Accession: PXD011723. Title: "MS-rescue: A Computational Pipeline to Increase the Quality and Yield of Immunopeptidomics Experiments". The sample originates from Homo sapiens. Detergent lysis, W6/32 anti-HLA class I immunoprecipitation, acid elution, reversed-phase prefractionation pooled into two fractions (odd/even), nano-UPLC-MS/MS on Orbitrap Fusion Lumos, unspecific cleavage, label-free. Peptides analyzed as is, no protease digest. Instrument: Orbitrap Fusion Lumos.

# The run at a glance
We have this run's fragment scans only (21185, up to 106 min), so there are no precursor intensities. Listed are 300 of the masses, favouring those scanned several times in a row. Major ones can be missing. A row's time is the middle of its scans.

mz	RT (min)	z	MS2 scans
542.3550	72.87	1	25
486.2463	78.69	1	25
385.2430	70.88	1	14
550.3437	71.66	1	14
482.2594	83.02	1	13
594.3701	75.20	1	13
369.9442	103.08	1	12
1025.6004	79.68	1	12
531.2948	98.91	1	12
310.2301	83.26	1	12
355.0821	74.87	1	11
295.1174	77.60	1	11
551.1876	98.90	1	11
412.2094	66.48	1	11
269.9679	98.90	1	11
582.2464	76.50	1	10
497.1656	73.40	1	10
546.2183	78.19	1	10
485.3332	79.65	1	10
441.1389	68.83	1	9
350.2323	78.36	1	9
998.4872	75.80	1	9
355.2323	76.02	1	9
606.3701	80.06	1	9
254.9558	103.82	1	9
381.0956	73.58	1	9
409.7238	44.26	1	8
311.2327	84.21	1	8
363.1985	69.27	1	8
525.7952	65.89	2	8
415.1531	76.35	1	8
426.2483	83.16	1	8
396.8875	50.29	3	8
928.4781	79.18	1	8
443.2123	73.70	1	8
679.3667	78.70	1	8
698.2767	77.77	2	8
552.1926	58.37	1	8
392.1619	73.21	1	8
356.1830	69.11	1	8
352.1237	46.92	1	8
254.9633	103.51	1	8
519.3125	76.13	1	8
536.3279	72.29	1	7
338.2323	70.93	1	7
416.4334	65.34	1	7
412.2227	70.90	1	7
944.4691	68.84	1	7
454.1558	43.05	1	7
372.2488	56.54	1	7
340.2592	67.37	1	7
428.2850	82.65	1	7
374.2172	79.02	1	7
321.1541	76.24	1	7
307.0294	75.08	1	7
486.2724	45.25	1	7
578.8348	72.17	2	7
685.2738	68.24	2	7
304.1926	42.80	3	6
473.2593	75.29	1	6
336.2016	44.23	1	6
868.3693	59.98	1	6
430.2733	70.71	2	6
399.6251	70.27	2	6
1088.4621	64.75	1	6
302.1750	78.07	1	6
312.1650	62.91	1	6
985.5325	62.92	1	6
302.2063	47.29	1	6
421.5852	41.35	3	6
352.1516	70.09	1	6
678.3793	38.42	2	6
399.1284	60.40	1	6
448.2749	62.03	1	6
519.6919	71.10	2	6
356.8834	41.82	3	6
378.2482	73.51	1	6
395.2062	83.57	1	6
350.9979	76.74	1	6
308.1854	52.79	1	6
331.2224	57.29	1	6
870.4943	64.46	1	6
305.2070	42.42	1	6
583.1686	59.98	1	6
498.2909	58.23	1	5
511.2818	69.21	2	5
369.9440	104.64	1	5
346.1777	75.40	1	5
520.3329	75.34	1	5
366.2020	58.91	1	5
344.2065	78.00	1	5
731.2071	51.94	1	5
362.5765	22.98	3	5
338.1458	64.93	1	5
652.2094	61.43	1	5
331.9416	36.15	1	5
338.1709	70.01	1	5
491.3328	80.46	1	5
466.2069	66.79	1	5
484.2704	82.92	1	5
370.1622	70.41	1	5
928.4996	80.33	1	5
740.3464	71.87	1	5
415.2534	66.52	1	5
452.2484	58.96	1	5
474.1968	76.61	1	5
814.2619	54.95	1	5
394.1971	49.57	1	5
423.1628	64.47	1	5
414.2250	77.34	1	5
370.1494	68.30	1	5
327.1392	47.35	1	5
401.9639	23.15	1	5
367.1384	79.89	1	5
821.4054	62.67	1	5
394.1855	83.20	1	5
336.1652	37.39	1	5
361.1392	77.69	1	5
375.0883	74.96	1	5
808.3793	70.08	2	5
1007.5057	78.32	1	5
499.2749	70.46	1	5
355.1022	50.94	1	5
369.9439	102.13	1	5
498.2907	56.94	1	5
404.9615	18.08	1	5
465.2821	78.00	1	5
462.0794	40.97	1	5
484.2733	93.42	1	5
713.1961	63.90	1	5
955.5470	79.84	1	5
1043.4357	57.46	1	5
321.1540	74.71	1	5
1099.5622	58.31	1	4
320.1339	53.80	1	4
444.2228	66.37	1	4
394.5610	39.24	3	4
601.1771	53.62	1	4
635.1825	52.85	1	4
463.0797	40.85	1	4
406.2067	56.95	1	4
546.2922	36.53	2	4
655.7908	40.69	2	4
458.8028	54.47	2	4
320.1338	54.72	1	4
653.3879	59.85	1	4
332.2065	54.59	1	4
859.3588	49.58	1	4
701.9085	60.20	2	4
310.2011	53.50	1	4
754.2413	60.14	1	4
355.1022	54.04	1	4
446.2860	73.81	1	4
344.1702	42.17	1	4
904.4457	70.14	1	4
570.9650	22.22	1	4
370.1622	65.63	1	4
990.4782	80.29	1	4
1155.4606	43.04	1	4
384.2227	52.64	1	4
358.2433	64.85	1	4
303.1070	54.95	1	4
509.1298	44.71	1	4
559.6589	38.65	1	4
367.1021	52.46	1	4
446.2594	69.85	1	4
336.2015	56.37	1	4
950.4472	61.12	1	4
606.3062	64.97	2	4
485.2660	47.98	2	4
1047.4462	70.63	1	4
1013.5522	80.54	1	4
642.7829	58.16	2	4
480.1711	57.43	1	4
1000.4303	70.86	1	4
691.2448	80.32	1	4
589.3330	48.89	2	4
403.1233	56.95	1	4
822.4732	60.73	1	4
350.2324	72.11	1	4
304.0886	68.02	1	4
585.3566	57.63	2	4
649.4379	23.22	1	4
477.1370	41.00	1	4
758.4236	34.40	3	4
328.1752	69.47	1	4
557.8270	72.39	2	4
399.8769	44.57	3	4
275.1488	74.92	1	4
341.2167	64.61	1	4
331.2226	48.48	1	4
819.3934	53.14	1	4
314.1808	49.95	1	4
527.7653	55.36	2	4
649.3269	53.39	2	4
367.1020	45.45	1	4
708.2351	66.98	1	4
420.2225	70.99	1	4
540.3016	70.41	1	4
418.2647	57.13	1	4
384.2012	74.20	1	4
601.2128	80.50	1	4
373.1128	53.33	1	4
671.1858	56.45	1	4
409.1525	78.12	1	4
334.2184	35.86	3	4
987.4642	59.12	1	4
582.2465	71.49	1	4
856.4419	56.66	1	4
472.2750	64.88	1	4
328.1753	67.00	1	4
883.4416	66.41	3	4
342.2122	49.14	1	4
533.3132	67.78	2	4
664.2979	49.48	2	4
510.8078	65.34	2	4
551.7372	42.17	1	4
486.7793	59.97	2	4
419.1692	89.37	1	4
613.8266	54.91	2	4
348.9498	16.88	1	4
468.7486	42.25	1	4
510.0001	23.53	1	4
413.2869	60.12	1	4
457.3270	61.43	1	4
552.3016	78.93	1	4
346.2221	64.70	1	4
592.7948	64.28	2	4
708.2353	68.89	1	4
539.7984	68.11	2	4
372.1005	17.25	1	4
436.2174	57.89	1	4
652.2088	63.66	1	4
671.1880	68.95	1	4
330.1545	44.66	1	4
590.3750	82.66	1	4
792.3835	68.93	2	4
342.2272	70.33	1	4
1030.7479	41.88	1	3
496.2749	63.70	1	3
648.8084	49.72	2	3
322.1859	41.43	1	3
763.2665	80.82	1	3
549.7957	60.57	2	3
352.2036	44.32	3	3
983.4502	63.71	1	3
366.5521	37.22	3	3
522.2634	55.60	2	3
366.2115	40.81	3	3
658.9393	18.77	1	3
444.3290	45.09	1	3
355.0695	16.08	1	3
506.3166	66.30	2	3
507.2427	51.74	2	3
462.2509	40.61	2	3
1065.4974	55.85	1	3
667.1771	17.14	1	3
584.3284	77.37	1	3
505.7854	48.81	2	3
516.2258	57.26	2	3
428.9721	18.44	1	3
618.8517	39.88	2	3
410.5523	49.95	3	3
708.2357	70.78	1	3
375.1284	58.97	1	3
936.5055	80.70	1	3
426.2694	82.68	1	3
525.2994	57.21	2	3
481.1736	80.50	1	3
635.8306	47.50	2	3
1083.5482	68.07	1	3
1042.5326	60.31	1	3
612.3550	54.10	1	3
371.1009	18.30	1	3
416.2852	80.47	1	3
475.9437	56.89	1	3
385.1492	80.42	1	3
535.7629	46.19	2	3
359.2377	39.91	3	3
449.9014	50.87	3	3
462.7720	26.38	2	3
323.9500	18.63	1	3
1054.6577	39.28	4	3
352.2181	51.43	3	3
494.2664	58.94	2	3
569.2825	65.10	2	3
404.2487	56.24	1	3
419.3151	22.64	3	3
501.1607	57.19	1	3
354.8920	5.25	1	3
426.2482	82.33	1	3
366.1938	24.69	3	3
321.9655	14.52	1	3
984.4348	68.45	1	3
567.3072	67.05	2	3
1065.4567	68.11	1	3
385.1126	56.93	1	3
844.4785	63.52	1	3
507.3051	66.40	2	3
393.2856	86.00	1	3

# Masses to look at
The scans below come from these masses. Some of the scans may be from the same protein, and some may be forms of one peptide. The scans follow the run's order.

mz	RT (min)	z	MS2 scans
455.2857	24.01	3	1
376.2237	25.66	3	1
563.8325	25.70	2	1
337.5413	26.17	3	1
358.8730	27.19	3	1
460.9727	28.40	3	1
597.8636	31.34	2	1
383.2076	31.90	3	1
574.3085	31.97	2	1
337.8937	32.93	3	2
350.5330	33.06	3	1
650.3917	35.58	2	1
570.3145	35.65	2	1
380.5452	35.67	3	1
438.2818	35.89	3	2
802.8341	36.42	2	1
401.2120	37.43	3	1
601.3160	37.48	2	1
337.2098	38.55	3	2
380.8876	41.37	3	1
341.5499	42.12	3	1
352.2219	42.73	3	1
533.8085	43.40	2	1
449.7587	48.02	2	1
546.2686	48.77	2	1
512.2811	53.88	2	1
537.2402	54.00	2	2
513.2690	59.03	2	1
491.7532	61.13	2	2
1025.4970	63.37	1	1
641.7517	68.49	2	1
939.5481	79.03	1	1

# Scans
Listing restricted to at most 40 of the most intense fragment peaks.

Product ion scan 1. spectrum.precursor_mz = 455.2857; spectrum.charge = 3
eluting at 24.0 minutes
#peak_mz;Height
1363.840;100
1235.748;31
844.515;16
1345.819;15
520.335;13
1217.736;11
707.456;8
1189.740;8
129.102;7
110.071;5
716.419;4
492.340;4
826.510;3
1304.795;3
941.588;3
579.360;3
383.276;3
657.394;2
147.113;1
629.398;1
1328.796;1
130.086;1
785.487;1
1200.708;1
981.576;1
Best hit: RLLHHKRIYK
Confidence in the match: high
From: Methylsterol monooxygenase 1 (MSMO1, Q15800)
Peaks accounted for: 110.071 -> imm(H), 129.102 -> y1-H2O, 130.086 -> y1-NH3, 147.113 -> y1, 383.276 -> b3, 492.340 -> a4, 520.335 -> b4, 579.360 -> y4, 629.398 -> a5, 657.394 -> b5, 707.456 -> y5, 785.487 -> b6, 844.515 -> y6, 941.588 -> b7, 981.576 -> y7, 1189.740 -> a9, 1200.708 -> b9-NH3, 1217.736 -> b9, 1363.840 -> parent

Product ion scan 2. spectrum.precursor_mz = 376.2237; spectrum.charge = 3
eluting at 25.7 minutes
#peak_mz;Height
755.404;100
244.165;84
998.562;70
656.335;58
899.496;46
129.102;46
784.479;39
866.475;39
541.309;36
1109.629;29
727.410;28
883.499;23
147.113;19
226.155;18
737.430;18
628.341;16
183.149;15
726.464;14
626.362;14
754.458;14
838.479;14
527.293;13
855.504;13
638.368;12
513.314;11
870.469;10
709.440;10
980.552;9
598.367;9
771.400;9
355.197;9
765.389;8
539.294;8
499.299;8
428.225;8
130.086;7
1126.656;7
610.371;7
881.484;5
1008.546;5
Best hit: KVDGRVVEPK
Confidence in the match: high
From: Heterogeneous nuclear ribonucleoprotein A3 (HNRNPA3, P51991) (or a close relative)
Peaks accounted for: 129.102 -> y1-H2O, 130.086 -> y1-NH3, 147.113 -> y1, 226.155 -> y2-H2O, 244.165 -> y2, 355.197 -> y3-H2O, 428.225 -> int VDGR, 539.294 -> b5-NH3, 638.368 -> b6-NH3, 709.440 -> y6-H2O, 726.464 -> a7, 737.430 -> b7-NH3, 754.458 -> b7, 855.504 -> a8, 866.475 -> b8-NH3, 881.484 -> y8-H2O, 883.499 -> b8, 899.496 -> y8, 980.552 -> b9, 998.562 -> y9, 1126.656 -> parent

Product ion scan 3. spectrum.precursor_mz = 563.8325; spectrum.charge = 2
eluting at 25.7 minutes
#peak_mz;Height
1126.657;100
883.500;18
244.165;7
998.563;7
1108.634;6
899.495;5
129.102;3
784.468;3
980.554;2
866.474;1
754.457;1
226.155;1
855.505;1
The same neutral mass as scan 2, at another charge and at about the same time. The peaks in common include that scan's b7, b8, b9, y2, y8 and y9.
Best hit: KVDGRVVEPK
Confidence in the match: high
From: Heterogeneous nuclear ribonucleoprotein A3 (HNRNPA3, P51991) (or a close relative)
Peaks accounted for: 129.102 -> y1-H2O, 226.155 -> y2-H2O, 244.165 -> y2, 754.457 -> b7, 784.468 -> y7, 855.505 -> a8, 866.474 -> b8-NH3, 883.500 -> b8, 899.495 -> y8, 980.554 -> b9, 998.563 -> y9, 1126.657 -> parent

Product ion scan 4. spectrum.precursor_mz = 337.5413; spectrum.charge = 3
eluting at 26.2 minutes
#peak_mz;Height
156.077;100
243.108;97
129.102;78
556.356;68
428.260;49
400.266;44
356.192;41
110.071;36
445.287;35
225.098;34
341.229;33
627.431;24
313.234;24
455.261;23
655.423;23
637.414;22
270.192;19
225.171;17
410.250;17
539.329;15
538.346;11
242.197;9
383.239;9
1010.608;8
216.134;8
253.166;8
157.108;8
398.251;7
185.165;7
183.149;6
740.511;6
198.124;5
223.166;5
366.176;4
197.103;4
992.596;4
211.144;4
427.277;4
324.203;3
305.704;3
Best hit: RLASKVISH
Confidence in the match: high
From: tRNA (32-2'-O)-methyltransferase regulator THADA (THADA, Q6YHU6)
Peaks accounted for: 110.071 -> imm(H), 156.077 -> y1, 198.124 -> int SK-H2O, 216.134 -> int SK, 225.098 -> y2-H2O, 242.197 -> a2, 243.108 -> y2, 253.166 -> b2-NH3, 270.192 -> b2, 313.234 -> a3, 324.203 -> b3-NH3, 341.229 -> b3, 356.192 -> y3, 400.266 -> a4, 410.250 -> b4-H2O, 428.260 -> b4, 455.261 -> y4, 538.346 -> b5-H2O, 539.329 -> b5-NH3, 556.356 -> b5, 627.431 -> a6, 637.414 -> b6-H2O, 655.423 -> b6, 1010.608 -> parent

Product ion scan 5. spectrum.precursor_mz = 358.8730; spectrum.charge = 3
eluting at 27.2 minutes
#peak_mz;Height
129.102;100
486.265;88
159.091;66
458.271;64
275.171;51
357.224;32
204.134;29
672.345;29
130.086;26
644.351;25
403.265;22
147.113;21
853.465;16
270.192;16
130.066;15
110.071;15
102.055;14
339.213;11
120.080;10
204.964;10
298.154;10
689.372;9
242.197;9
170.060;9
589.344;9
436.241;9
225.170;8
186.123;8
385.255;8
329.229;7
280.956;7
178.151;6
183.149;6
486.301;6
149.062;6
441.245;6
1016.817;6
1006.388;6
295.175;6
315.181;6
Best hit: RLSEWKAGK
Confidence in the match: high
From: Cytoskeleton-associated protein 2 (CKAP2, Q8WWK9)
Peaks accounted for: 102.055 -> imm(E), 129.102 -> y1-H2O, 130.086 -> y1-NH3, 147.113 -> y1, 159.091 -> imm(W), 186.123 -> y2-H2O, 204.134 -> y2, 242.197 -> a2, 270.192 -> b2, 275.171 -> y3, 295.175 -> y5^2+, 315.181 -> int WK, 329.229 -> a3, 339.213 -> b3-H2O, 357.224 -> b3, 385.255 -> y4-H2O, 403.265 -> y4, 436.241 -> b7^2+, 458.271 -> a4, 486.265 -> b4, 589.344 -> y5, 644.351 -> a5, 672.345 -> b5, 853.465 -> b7-H2O

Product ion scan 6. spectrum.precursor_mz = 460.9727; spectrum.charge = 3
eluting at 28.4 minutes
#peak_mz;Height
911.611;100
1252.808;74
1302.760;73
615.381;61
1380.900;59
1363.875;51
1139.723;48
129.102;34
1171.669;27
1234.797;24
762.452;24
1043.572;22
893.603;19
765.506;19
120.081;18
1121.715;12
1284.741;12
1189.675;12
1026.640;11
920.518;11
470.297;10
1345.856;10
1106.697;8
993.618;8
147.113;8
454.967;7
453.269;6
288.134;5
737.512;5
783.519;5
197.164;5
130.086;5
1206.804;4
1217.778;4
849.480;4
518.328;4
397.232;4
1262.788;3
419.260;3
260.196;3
Best hit: KLIDPKRAKALK
Confidence in the match: high
From: Heterogeneous nuclear ribonucleoprotein D-like (HNRNPDL, O14979)
Peaks accounted for: 129.102 -> y1-H2O, 130.086 -> y1-NH3, 147.113 -> y1, 260.196 -> y2, 453.269 -> b4-NH3, 454.967 -> parent-H2O^3+, 470.297 -> b4, 911.611 -> y8, 1026.640 -> y9, 1121.715 -> b10, 1139.723 -> y10, 1206.804 -> a11, 1217.778 -> b11-NH3, 1234.797 -> b11, 1252.808 -> y11, 1380.900 -> parent

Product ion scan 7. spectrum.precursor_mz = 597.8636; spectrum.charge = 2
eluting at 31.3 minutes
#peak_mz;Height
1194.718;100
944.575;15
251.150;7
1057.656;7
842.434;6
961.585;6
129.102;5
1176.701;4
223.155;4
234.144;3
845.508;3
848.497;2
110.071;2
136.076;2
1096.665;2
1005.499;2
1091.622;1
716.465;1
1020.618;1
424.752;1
Best hit: HIIEGKGLISK
Confidence in the match: fairly high
From: Regulator of G-protein signaling 3 (RGS3, P49796)
Peaks accounted for: 110.071 -> imm(H), 129.102 -> y1-H2O, 223.155 -> a2, 234.144 -> y2, 251.150 -> b2, 424.752 -> b8^2+, 848.497 -> b8, 944.575 -> y9, 961.585 -> b9, 1057.656 -> y10, 1194.718 -> parent

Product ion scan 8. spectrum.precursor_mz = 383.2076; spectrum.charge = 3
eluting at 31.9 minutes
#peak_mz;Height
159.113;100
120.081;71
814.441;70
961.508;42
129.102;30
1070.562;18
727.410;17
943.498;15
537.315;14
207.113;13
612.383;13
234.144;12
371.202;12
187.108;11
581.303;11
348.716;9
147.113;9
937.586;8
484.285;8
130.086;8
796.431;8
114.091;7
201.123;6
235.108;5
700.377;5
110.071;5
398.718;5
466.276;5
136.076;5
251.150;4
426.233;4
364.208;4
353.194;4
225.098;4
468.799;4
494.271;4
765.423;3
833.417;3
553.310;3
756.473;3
Best hit: SVFSDKLHSK
Confidence in the match: high
From: Lysine-specific demethylase RSBN1L (RSBN1L, Q6PCB5)
Peaks accounted for: 110.071 -> imm(H), 120.081 -> imm(F), 129.102 -> y1-H2O, 130.086 -> y1-NH3, 147.113 -> y1, 159.113 -> a2, 187.108 -> b2, 207.113 -> int FS-CO, 225.098 -> int HS, 234.144 -> y2, 235.108 -> int FS, 251.150 -> int LH, 353.194 -> y3-H2O, 364.208 -> y6^2+, 371.202 -> y3, 398.718 -> y7-H2O^2+, 466.276 -> y4-H2O, 484.285 -> y4, 494.271 -> int DKLH, 612.383 -> y5, 727.410 -> y6, 796.431 -> y7-H2O, 814.441 -> y7, 943.498 -> y8-H2O, 961.508 -> y8

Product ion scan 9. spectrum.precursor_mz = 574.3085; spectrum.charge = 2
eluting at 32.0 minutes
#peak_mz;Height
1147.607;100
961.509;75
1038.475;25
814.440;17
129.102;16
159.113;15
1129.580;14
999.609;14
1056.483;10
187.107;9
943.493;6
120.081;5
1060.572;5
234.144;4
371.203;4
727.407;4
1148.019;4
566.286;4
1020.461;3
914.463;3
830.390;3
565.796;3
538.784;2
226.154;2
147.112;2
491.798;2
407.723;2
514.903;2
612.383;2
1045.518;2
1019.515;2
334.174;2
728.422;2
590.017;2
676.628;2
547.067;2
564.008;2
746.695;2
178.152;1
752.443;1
Same neutral mass as scan 8, in a different charge state and at about the same time. Recurring here: that scan's b2, y1, y2, y3, y5, y6, y7 and y8.
Best hit: SVFSDKLHSK
Confidence in the match: high
From: Lysine-specific demethylase RSBN1L (RSBN1L, Q6PCB5)
Peaks accounted for: 120.081 -> imm(F), 129.102 -> y1-H2O, 147.112 -> y1, 159.113 -> a2, 187.107 -> b2, 234.144 -> y2, 334.174 -> b3, 371.203 -> y3, 407.723 -> y7^2+, 565.796 -> parent-NH3^2+, 612.383 -> y5, 727.407 -> y6, 814.440 -> y7, 914.463 -> b8, 943.493 -> y8-H2O, 961.509 -> y8, 1060.572 -> y9, 1147.607 -> parent

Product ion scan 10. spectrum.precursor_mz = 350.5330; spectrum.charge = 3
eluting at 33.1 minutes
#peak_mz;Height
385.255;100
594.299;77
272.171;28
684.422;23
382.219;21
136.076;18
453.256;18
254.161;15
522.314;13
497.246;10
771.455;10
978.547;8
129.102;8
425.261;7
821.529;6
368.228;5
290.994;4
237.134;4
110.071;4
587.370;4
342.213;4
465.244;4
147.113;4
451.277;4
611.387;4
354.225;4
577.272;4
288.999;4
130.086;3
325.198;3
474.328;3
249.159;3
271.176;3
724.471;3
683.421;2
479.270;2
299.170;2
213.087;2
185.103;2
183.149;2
Best hit: APRAGPDPRL
Confidence in the match: fairly high
From: G1/S-specific cyclin-D3 (CCND3, P30281)
Peaks accounted for: 271.176 -> y2-NH3, 299.170 -> y5^2+, 325.198 -> b3, 368.228 -> y3-NH3, 382.219 -> int PRAG, 385.255 -> y3, 425.261 -> a5, 453.256 -> b5, 479.270 -> int PRAGP, 594.299 -> int PRAGPD, 978.547 -> y9

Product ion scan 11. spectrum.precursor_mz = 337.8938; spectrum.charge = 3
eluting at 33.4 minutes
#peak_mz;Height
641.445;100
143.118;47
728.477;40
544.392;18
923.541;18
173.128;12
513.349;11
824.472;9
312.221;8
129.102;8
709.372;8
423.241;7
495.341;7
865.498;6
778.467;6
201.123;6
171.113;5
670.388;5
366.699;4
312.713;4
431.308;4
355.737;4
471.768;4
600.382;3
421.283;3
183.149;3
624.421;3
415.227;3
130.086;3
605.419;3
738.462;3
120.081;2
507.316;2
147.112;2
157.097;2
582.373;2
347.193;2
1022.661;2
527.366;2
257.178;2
Best hit: GLLSPLRKK
Confidence in the match: high
From: E3 ubiquitin-protein ligase listerin (LTN1, O94822)
Peaks accounted for: 129.102 -> y1-H2O, 130.086 -> y1-NH3, 143.118 -> a2, 147.112 -> y1, 171.113 -> b2, 173.128 -> int LS-CO, 201.123 -> int LS, 312.713 -> y5-NH3^2+, 355.737 -> y6-H2O^2+, 421.283 -> y7^2+, 431.308 -> y3, 495.341 -> int PLRK, 527.366 -> y4-NH3, 544.392 -> y4, 624.421 -> y5-NH3, 641.445 -> y5, 728.477 -> y6

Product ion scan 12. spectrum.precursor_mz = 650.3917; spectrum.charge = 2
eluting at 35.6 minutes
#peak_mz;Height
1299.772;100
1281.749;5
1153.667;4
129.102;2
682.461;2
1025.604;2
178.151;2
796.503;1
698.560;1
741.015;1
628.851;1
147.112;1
Best hit: RVLTVINQTQK
Confidence in the match: fairly high
From: Large ribosomal subunit protein uL29 (RPL35, P42766)
Peaks accounted for: 129.102 -> y1-H2O, 147.112 -> y1, 682.461 -> b6, 796.503 -> b7, 1025.604 -> b9, 1153.667 -> b10, 1299.772 -> parent

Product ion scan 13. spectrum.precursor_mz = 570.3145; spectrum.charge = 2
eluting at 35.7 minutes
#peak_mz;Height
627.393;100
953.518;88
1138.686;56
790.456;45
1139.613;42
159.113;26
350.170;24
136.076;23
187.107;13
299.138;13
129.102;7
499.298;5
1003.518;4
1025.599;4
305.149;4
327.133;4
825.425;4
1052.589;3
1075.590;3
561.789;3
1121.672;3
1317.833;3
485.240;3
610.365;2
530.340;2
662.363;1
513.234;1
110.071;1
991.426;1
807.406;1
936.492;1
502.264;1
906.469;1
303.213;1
Best hit: SVYYPQVRK
Confidence in the match: high
From: Protein furry homolog-like (FRYL, O94915)
Peaks accounted for: 129.102 -> y1-H2O, 136.076 -> imm(Y), 159.113 -> a2, 187.107 -> b2, 299.138 -> int YY-CO, 303.213 -> y2, 327.133 -> int YY, 350.170 -> b3, 485.240 -> a4, 513.234 -> b4, 530.340 -> y4, 610.365 -> y5-NH3, 627.393 -> y5, 790.456 -> y6, 936.492 -> y7-NH3, 953.518 -> y7, 1052.589 -> y8, 1139.613 -> parent

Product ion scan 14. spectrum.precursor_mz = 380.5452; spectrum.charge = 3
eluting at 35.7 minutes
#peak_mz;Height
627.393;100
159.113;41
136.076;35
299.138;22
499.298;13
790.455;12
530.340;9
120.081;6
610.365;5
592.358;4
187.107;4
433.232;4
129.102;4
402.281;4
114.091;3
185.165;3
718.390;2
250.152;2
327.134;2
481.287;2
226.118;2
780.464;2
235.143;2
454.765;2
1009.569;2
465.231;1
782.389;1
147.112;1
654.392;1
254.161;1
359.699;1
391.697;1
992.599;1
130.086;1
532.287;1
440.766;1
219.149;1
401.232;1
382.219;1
Same neutral mass as scan 13, at another charge and at about the same time. Recurring here: scan 13's b2, y4, y5 and y6.
Best hit: SVYYPQVRK
Confidence in the match: high
From: Protein furry homolog-like (FRYL, O94915)
Peaks accounted for: 129.102 -> y1-H2O, 130.086 -> y1-NH3, 136.076 -> imm(Y), 147.112 -> y1, 159.113 -> a2, 187.107 -> b2, 226.118 -> int PQ, 299.138 -> int YY-CO, 327.134 -> int YY, 402.281 -> y3, 481.287 -> int PQVR, 530.340 -> y4, 610.365 -> y5-NH3, 627.393 -> y5, 790.455 -> y6

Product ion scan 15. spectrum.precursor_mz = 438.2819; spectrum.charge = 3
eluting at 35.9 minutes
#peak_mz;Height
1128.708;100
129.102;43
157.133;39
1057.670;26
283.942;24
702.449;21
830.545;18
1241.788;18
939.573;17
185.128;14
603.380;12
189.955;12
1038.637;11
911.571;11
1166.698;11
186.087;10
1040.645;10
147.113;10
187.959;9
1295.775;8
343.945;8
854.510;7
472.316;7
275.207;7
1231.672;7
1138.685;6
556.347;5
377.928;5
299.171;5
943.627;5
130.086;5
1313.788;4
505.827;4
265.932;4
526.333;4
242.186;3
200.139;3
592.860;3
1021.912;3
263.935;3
Best hit: ALANLKVSQIKK
Confidence in the match: high
From: Serine--tRNA ligase, cytoplasmic (SARS1, P49591)
Peaks accounted for: 129.102 -> y1-H2O, 130.086 -> y1-NH3, 147.113 -> y1, 157.133 -> a2, 185.128 -> b2, 186.087 -> int AN, 242.186 -> int LK, 275.207 -> y2, 299.171 -> int LAN, 472.316 -> y8^2+, 556.347 -> y10-NH3^2+, 603.380 -> y5, 702.449 -> y6, 830.545 -> y7, 943.627 -> y8, 1038.637 -> b10, 1040.645 -> y9-NH3, 1057.670 -> y9, 1128.708 -> y10, 1241.788 -> y11

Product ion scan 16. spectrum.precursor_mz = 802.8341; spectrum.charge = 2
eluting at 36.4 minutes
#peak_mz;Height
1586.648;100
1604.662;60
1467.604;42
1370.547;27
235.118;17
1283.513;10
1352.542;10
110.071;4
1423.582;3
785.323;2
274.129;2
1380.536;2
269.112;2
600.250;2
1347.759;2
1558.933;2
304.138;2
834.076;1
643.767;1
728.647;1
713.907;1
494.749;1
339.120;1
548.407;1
Best hit: HPSGGSYRDSYESY
Confidence in the match: fairly high
From: RNA-binding motif protein, X chromosome (RBMX, P38159) (or a close relative)
Peaks accounted for: 110.071 -> imm(H), 235.118 -> b2, 269.112 -> y2, 304.138 -> b3-H2O, 1283.513 -> y11, 1352.542 -> y12-H2O, 1370.547 -> y12, 1423.582 -> b13, 1467.604 -> y13, 1604.662 -> parent

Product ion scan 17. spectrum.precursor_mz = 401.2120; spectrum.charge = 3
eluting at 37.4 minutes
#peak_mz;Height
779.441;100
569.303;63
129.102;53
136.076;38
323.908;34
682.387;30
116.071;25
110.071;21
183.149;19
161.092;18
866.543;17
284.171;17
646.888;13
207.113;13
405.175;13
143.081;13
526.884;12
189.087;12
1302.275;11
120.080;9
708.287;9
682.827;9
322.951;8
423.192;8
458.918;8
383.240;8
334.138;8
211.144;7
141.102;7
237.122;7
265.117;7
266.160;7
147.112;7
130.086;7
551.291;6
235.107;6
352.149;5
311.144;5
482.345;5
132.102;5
Best hit: STYAPIGEVHK
Confidence in the match: high
From: Sarcoplasmic/endoplasmic reticulum calcium ATPase 2 (ATP2A2, P16615)
Peaks accounted for: 110.071 -> imm(H), 129.102 -> y1-H2O, 130.086 -> y1-NH3, 136.076 -> imm(Y), 147.112 -> y1, 161.092 -> a2, 183.149 -> int PI-CO, 189.087 -> b2, 207.113 -> int YA-CO, 211.144 -> int PI, 235.107 -> int YA, 237.122 -> int TY-CO, 265.117 -> int TY, 266.160 -> y2-H2O, 284.171 -> y2, 334.138 -> b3-H2O, 352.149 -> b3, 383.240 -> y3, 405.175 -> b4-H2O, 423.192 -> b4, 551.291 -> y5-H2O, 569.303 -> y5, 682.387 -> y6, 779.441 -> y7

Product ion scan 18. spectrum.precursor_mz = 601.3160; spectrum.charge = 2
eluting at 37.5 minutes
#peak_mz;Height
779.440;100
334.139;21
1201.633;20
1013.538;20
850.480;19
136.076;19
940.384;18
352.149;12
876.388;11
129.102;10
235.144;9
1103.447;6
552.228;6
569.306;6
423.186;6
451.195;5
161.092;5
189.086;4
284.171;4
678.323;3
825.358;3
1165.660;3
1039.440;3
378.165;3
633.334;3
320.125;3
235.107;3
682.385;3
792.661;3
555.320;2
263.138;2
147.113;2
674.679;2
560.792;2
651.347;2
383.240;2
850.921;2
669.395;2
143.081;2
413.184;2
The same neutral mass as scan 17, in a different charge state and at about the same time. The peaks in common include scan 17's b3, b4, y1, y2, y3, y5, y6 and y7.
Best hit: STYAPIGEVHK
Confidence in the match: high
From: Sarcoplasmic/endoplasmic reticulum calcium ATPase 2 (ATP2A2, P16615)
Peaks accounted for: 129.102 -> y1-H2O, 136.076 -> imm(Y), 147.113 -> y1, 161.092 -> a2, 189.086 -> b2, 235.107 -> int YA, 284.171 -> y2, 334.139 -> b3-H2O, 352.149 -> b3, 383.240 -> y3, 423.186 -> b4, 569.306 -> y5, 633.334 -> int PIGEVH, 682.385 -> y6, 779.440 -> y7, 850.480 -> y8, 1013.538 -> y9

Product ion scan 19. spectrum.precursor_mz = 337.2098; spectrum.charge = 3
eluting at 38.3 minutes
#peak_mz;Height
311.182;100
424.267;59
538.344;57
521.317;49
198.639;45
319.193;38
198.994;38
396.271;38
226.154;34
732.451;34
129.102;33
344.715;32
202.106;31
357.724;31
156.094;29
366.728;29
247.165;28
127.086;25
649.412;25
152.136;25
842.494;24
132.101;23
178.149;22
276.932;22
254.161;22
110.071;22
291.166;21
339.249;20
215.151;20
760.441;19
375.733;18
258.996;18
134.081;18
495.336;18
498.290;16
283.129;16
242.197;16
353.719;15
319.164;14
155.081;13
Best hit: GPRLPKTQL
Confidence in the match: high
From: Unconventional myosin-VIIb (MYO7B, Q6PIF6)
Peaks accounted for: 127.086 -> a2, 132.101 -> y1, 155.081 -> b2, 156.094 -> b3^2+, 311.182 -> b3, 366.728 -> b7-H2O^2+, 375.733 -> b7^2+, 396.271 -> a4, 424.267 -> b4, 495.336 -> int RLPK, 521.317 -> b5, 649.412 -> b6, 732.451 -> b7-H2O

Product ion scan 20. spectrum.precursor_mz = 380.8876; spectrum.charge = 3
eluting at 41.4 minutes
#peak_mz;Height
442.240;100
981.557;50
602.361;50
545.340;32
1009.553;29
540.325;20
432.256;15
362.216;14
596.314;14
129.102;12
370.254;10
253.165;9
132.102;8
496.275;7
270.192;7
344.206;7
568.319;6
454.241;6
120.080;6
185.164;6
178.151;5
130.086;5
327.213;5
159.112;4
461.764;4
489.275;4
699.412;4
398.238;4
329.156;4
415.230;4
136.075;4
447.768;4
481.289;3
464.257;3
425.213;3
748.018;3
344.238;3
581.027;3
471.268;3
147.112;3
Best hit: LRGDPGLRGSL
Confidence in the match: high
From: N-acetylglucosamine-1-phosphotransferase subunit gamma (GNPTG, Q9UJJ9)
Peaks accounted for: 132.102 -> y1, 253.165 -> b2-NH3, 270.192 -> b2, 327.213 -> b3, 329.156 -> int RGD, 415.230 -> y4-NH3, 425.213 -> b4-NH3, 432.256 -> y4, 442.240 -> b4, 461.764 -> b9^2+, 481.289 -> int PGLRG, 496.275 -> b10-H2O^2+, 545.340 -> y5, 568.319 -> a6, 596.314 -> b6, 602.361 -> y6, 699.412 -> y7, 981.557 -> a10, 1009.553 -> b10

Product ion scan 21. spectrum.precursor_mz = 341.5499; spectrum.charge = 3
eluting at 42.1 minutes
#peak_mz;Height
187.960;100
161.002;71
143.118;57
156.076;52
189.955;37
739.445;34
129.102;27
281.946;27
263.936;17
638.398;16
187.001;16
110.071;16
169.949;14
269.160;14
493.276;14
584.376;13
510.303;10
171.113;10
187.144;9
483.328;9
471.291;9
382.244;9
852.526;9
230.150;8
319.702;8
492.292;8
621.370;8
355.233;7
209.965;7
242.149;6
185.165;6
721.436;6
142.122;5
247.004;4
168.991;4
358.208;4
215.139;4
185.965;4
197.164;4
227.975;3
Best hit: AVLTKQLLH
Confidence in the match: high
From: Cyclin-I (CCNI, Q14094)
Peaks accounted for: 110.071 -> imm(H), 143.118 -> a2, 156.076 -> y1, 171.113 -> b2, 269.160 -> y2, 319.702 -> y5^2+, 355.233 -> int QLL, 358.208 -> int TKQ, 382.244 -> y3, 471.291 -> int LTKQ, 483.328 -> int KQLL, 492.292 -> y4-H2O, 493.276 -> y4-NH3, 510.303 -> y4, 621.370 -> y5-NH3, 638.398 -> y5, 721.436 -> y6-H2O, 739.445 -> y6, 852.526 -> y7

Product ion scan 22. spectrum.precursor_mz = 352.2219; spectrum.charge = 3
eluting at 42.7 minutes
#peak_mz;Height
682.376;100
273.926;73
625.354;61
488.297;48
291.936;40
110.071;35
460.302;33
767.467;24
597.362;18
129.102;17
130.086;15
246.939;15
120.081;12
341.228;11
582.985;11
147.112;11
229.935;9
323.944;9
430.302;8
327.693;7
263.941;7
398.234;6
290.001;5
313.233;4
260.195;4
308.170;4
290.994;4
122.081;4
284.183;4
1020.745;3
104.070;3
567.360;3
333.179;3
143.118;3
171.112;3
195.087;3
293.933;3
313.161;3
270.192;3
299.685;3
Best hit: RLAFHGLLK
Confidence in the match: high
From: NLR family CARD domain-containing protein 3 (NLRC3, Q7RTR2)
Peaks accounted for: 110.071 -> imm(H), 120.081 -> imm(F), 129.102 -> y1-H2O, 130.086 -> y1-NH3, 143.118 -> int GL-CO, 147.112 -> y1, 171.112 -> int GL, 195.087 -> int HG, 260.195 -> y2, 270.192 -> b2, 284.183 -> y5^2+, 308.170 -> int HGL, 313.233 -> a3, 333.179 -> b6-NH3^2+, 341.228 -> b3, 398.234 -> b7^2+, 430.302 -> y4, 460.302 -> a4, 488.297 -> b4, 567.360 -> y5, 597.362 -> a5, 625.354 -> b5, 682.376 -> b6

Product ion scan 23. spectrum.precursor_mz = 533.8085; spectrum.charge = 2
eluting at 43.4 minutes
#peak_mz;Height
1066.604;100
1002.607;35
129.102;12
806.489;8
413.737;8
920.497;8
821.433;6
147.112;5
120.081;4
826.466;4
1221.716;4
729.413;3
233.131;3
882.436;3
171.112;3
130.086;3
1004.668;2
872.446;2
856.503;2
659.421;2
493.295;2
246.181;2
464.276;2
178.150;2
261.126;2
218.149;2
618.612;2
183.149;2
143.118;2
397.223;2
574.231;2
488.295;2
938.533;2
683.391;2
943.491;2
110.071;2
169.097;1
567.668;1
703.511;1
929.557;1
Best hit: M[Oxidation]LFSRGLVK
Confidence in the match: high
From: Superkiller complex protein 2 (SKIC2, Q15477)
Peaks accounted for: 120.081 -> imm(F), 129.102 -> y1-H2O, 130.086 -> y1-NH3, 147.112 -> y1, 233.131 -> a2, 246.181 -> y2, 261.126 -> b2, 659.421 -> y6, 806.489 -> y7, 821.433 -> b7, 856.503 -> b8-CH4SO, 920.497 -> b8, 1066.604 -> parent

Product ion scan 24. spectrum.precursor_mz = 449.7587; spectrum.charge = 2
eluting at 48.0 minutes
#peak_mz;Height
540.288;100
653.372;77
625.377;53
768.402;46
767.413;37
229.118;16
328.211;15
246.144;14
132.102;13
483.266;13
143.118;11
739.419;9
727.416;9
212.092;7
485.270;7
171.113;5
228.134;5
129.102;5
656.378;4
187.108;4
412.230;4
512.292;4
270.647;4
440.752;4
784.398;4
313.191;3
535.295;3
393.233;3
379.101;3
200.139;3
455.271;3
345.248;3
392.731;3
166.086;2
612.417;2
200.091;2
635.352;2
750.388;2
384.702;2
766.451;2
Best hit: RPSAAGINL
Confidence in the match: high
From: ATP-dependent RNA helicase A (DHX9, Q08211)
Peaks accounted for: 132.102 -> y1, 143.118 -> int GI-CO, 171.113 -> int GI, 228.134 -> y2-H2O, 229.118 -> y2-NH3, 246.144 -> y2, 270.647 -> b6^2+, 412.230 -> b4, 440.752 -> parent-H2O^2+, 455.271 -> a5, 483.266 -> b5, 512.292 -> a6, 540.288 -> b6, 625.377 -> a7, 653.372 -> b7, 739.419 -> a8, 750.388 -> b8-NH3, 767.413 -> b8

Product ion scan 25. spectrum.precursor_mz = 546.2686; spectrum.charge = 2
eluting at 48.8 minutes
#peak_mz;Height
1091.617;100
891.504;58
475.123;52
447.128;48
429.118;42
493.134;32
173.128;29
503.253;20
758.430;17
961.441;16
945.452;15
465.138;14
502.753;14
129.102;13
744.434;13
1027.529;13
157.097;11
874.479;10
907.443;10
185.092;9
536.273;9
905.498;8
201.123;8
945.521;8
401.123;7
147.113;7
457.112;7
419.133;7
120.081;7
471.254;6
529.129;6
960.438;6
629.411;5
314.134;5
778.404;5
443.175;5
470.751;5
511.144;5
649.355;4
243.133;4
Best hit: SPEELKM[Oxidation]EL
Confidence in the match: fairly high
From: Glia maturation factor gamma (GMFG, O60234)
Peaks accounted for: 157.097 -> a2, 185.092 -> b2, 243.133 -> y2-H2O, 314.134 -> b3, 443.175 -> b4, 470.751 -> y8-CH4SO^2+, 502.753 -> y8^2+, 536.273 -> y4, 649.355 -> y5, 778.404 -> y6, 907.443 -> y7, 960.438 -> b8
Another precursor seems to contribute: SIFDGRVVAK/2 at m/z 546.31, with 147.113 -> y1, 201.123 -> b2, 629.411 -> y6, 744.434 -> y7, 874.479 -> b8, 891.504 -> y8, 945.521 -> b9

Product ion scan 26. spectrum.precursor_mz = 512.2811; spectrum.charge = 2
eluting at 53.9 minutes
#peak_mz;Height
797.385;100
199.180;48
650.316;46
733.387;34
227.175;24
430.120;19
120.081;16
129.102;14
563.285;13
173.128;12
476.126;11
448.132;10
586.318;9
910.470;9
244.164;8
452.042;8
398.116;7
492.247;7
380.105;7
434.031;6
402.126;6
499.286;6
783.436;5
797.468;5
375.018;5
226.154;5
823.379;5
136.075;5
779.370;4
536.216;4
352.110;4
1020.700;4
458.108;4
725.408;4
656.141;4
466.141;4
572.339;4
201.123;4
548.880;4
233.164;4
Best hit: LLFSATM[Oxidation]PK
Confidence in the match: high
From: Probable ATP-dependent RNA helicase DDX41 (DDX41, Q9UJV9)
Peaks accounted for: 120.081 -> imm(F), 129.102 -> y1-H2O, 199.180 -> a2, 226.154 -> y2-H2O, 227.175 -> b2, 244.164 -> y2, 492.247 -> y4, 499.286 -> y5-CH4SO, 563.285 -> y5, 586.318 -> y6-CH4SO, 650.316 -> y6, 733.387 -> y7-CH4SO, 779.370 -> y7-H2O, 797.385 -> y7, 910.470 -> y8

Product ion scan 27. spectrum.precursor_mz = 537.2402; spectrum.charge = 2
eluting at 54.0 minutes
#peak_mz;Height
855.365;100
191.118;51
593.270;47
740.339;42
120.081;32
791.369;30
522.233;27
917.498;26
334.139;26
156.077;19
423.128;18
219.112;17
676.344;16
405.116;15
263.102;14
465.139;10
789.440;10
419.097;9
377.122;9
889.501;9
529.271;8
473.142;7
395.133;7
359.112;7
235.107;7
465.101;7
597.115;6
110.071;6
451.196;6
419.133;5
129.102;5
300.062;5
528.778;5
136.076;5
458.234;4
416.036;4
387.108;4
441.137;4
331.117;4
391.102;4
Best hit: AFDFAAREM[Oxidation]
Confidence in the match: high
From: Isobutyryl-CoA dehydrogenase, mitochondrial (ACAD8, Q9UKU7)
Peaks accounted for: 120.081 -> imm(F), 191.118 -> a2, 219.112 -> b2, 235.107 -> int FD-CO, 263.102 -> int FD, 334.139 -> b3, 451.196 -> y3, 458.234 -> y4-CH4SO, 522.233 -> y4, 529.271 -> y5-CH4SO, 593.270 -> y5, 676.344 -> y6-CH4SO, 740.339 -> y6, 791.369 -> y7-CH4SO, 855.365 -> y7

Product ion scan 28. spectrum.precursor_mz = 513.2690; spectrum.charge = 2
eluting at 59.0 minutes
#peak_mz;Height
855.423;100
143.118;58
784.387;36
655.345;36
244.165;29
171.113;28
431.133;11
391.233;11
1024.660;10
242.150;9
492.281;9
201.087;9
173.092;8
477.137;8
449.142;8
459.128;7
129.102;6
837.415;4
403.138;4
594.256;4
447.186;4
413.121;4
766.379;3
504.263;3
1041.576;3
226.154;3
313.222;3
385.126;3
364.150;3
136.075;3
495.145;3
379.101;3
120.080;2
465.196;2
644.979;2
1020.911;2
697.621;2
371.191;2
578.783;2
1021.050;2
Best hit: GLAEYTFPK
Confidence in the match: high
From: Unconventional myosin-VIIb (MYO7B, Q6PIF6)
Peaks accounted for: 120.080 -> imm(F), 129.102 -> y1-H2O, 136.075 -> imm(Y), 143.118 -> a2, 171.113 -> b2, 173.092 -> int AE-CO, 201.087 -> int AE, 226.154 -> y2-H2O, 242.150 -> b3, 244.165 -> y2, 364.150 -> int AEY, 371.191 -> b4, 391.233 -> y3, 465.196 -> int AEYT, 492.281 -> y4, 504.263 -> parent-H2O^2+, 655.345 -> y5, 766.379 -> y6-H2O, 784.387 -> y6, 837.415 -> y7-H2O, 855.423 -> y7

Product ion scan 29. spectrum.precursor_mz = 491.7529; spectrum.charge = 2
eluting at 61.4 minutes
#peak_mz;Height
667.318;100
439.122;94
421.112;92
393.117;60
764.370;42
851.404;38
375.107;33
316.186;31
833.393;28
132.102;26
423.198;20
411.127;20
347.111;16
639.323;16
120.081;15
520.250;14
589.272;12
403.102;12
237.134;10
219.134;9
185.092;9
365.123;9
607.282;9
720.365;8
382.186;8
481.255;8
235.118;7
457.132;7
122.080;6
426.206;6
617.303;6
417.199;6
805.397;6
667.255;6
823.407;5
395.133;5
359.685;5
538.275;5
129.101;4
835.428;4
Best hit: FPHVGEPSL
Confidence in the match: high
From: NLR family CARD domain-containing protein 3 (NLRC3, Q7RTR2)
Peaks accounted for: 120.081 -> imm(F), 132.102 -> y1, 185.092 -> int PS, 219.134 -> y2, 235.118 -> int PH, 237.134 -> int HV, 316.186 -> y3, 382.186 -> b3, 417.199 -> b8-H2O^2+, 423.198 -> int HVGE, 426.206 -> b8^2+, 481.255 -> b4, 520.250 -> int PHVGE, 538.275 -> b5, 617.303 -> int PHVGEP, 639.323 -> a6, 667.318 -> b6, 720.365 -> y7-H2O, 764.370 -> b7, 823.407 -> a8, 833.393 -> b8-H2O, 835.428 -> y8, 851.404 -> b8

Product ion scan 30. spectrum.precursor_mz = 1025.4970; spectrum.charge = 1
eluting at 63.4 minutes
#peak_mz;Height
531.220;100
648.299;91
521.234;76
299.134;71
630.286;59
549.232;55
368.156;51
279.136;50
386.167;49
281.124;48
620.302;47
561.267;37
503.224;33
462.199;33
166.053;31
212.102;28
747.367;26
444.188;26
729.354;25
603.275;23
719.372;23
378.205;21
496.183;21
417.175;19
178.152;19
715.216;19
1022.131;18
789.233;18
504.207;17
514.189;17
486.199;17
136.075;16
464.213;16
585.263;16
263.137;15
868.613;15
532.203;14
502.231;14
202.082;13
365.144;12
Best hit: SPNSYVVIM[Oxidation]
Confidence in the match: high
From: Acetyl-CoA carboxylase 1 (ACACA, Q13085)
Peaks accounted for: 136.075 -> imm(Y), 166.053 -> y1, 202.082 -> int NS, 212.102 -> int PN, 263.137 -> int YV, 279.136 -> y2, 299.134 -> b3, 365.144 -> int NSY, 368.156 -> b4-H2O, 378.205 -> y3, 386.167 -> b4, 462.199 -> int PNSY, 464.213 -> int NSYV, 521.234 -> a5, 531.220 -> b5-H2O, 532.203 -> b5-NH3, 549.232 -> b5, 561.267 -> int PNSYV, 620.302 -> a6, 630.286 -> b6-H2O, 648.299 -> b6, 719.372 -> a7, 729.354 -> b7-H2O, 747.367 -> b7

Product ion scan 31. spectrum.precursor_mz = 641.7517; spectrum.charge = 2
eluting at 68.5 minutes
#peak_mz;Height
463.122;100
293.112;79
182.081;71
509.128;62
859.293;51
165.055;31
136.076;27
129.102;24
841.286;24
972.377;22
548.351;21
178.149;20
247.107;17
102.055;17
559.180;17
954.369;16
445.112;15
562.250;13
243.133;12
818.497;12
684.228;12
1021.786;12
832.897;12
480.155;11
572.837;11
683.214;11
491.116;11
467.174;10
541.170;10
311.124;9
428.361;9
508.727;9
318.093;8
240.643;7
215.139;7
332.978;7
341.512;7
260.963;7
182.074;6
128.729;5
Best hit: TIDTSM[Oxidation]FC[Carbamidomethyl]EY
Confidence in the match: medium
From: ATP-dependent RNA helicase A (DHX9, Q08211), if the peptide is right
Peaks accounted for: 102.055 -> imm(E), 136.076 -> imm(Y), 182.081 -> y1, 215.139 -> b2, 293.112 -> y2-H2O, 311.124 -> y2, 954.369 -> b8-H2O, 972.377 -> b8

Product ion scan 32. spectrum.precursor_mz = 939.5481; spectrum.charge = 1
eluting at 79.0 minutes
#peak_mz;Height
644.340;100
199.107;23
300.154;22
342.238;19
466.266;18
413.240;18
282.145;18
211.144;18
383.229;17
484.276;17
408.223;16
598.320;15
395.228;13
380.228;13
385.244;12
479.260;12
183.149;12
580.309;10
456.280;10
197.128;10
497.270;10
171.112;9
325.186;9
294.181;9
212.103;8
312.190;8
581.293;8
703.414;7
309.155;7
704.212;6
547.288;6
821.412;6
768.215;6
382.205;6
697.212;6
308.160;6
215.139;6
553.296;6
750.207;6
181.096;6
Best hit: TPTIANPIL
Confidence in the match: high
From: General transcription and DNA repair factor IIH helicase subunit XPD (ERCC2, P18074)
Peaks accounted for: 171.112 -> a2, 199.107 -> b2, 294.181 -> int PTI-H2O, 300.154 -> b3, 312.190 -> int PTI, 325.186 -> int NPI, 342.238 -> y3, 383.229 -> int PTIA, 385.244 -> a4, 395.228 -> b4-H2O, 413.240 -> b4, 456.280 -> y4, 466.266 -> b5-H2O, 484.276 -> b5, 497.270 -> int PTIAN, 580.309 -> b6-H2O, 581.293 -> b6-NH3, 598.320 -> b6

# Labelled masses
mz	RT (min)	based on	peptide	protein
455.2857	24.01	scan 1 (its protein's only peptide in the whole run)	RLLHHKRIYK	MSMO1 (rests on one peptide)
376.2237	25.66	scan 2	KVDGRVVEPK	HNRNPA3 (or a close relative)
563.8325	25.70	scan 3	KVDGRVVEPK	HNRNPA3 (or a close relative)
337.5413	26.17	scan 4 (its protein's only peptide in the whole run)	RLASKVISH	THADA (rests on one peptide)
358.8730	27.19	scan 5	RLSEWKAGK	CKAP2
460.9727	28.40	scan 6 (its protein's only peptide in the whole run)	KLIDPKRAKALK	HNRNPDL (rests on one peptide)
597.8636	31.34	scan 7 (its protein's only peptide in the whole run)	HIIEGKGLISK	RGS3 (rests on one peptide)
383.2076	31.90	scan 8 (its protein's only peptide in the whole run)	SVFSDKLHSK	RSBN1L (rests on one peptide)
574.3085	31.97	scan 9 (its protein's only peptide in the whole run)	SVFSDKLHSK	RSBN1L (rests on one peptide)
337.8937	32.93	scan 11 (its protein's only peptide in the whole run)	GLLSPLRKK	LTN1 (rests on one peptide)
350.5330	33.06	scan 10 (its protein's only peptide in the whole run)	APRAGPDPRL	CCND3 (rests on one peptide)
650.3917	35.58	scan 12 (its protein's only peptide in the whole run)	RVLTVINQTQK	RPL35 (rests on one peptide)
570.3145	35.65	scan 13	SVYYPQVRK	FRYL
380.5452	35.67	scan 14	SVYYPQVRK	FRYL
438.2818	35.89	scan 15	ALANLKVSQIKK	SARS1
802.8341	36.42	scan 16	HPSGGSYRDSYESY	RBMX (or a close relative)
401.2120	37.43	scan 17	STYAPIGEVHK	ATP2A2
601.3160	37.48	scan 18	STYAPIGEVHK	ATP2A2
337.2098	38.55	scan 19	GPRLPKTQL	MYO7B
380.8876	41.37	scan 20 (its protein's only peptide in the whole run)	LRGDPGLRGSL	GNPTG (rests on one peptide)
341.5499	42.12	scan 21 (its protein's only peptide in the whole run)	AVLTKQLLH	CCNI (rests on one peptide)
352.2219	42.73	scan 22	RLAFHGLLK	NLRC3
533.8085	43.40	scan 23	M[Oxidation]LFSRGLVK	SKIC2
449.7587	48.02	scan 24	RPSAAGINL	DHX9
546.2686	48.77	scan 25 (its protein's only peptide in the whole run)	SPEELKM[Oxidation]EL	GMFG (rests on one peptide)
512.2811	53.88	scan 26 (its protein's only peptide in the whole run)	LLFSATM[Oxidation]PK	DDX41 (rests on one peptide)
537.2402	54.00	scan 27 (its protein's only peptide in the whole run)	AFDFAAREM[Oxidation]	ACAD8 (rests on one peptide)
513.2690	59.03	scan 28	GLAEYTFPK	MYO7B
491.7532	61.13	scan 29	FPHVGEPSL	NLRC3
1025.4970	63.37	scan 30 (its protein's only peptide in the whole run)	SPNSYVVIM[Oxidation]	ACACA (rests on one peptide)
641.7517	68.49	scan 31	TIDTSM[Oxidation]FC[Carbamidomethyl]EY (uncertain)	DHX9, if the peptide is right
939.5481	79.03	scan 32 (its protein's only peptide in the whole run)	TPTIANPIL	ERCC2 (rests on one peptide)

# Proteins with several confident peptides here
- Scans 19 and 28: 2 peptides of Unconventional myosin-VIIb (MYO7B, Q6PIF6). These scans cover residues 967-975 and 1419-1427 of its 2116 residues.
- Scans 22 and 29: 2 peptides of NLR family CARD domain-containing protein 3 (NLRC3, Q7RTR2). These scans cover residues 198-206 and 402-410 of its 1065 residues.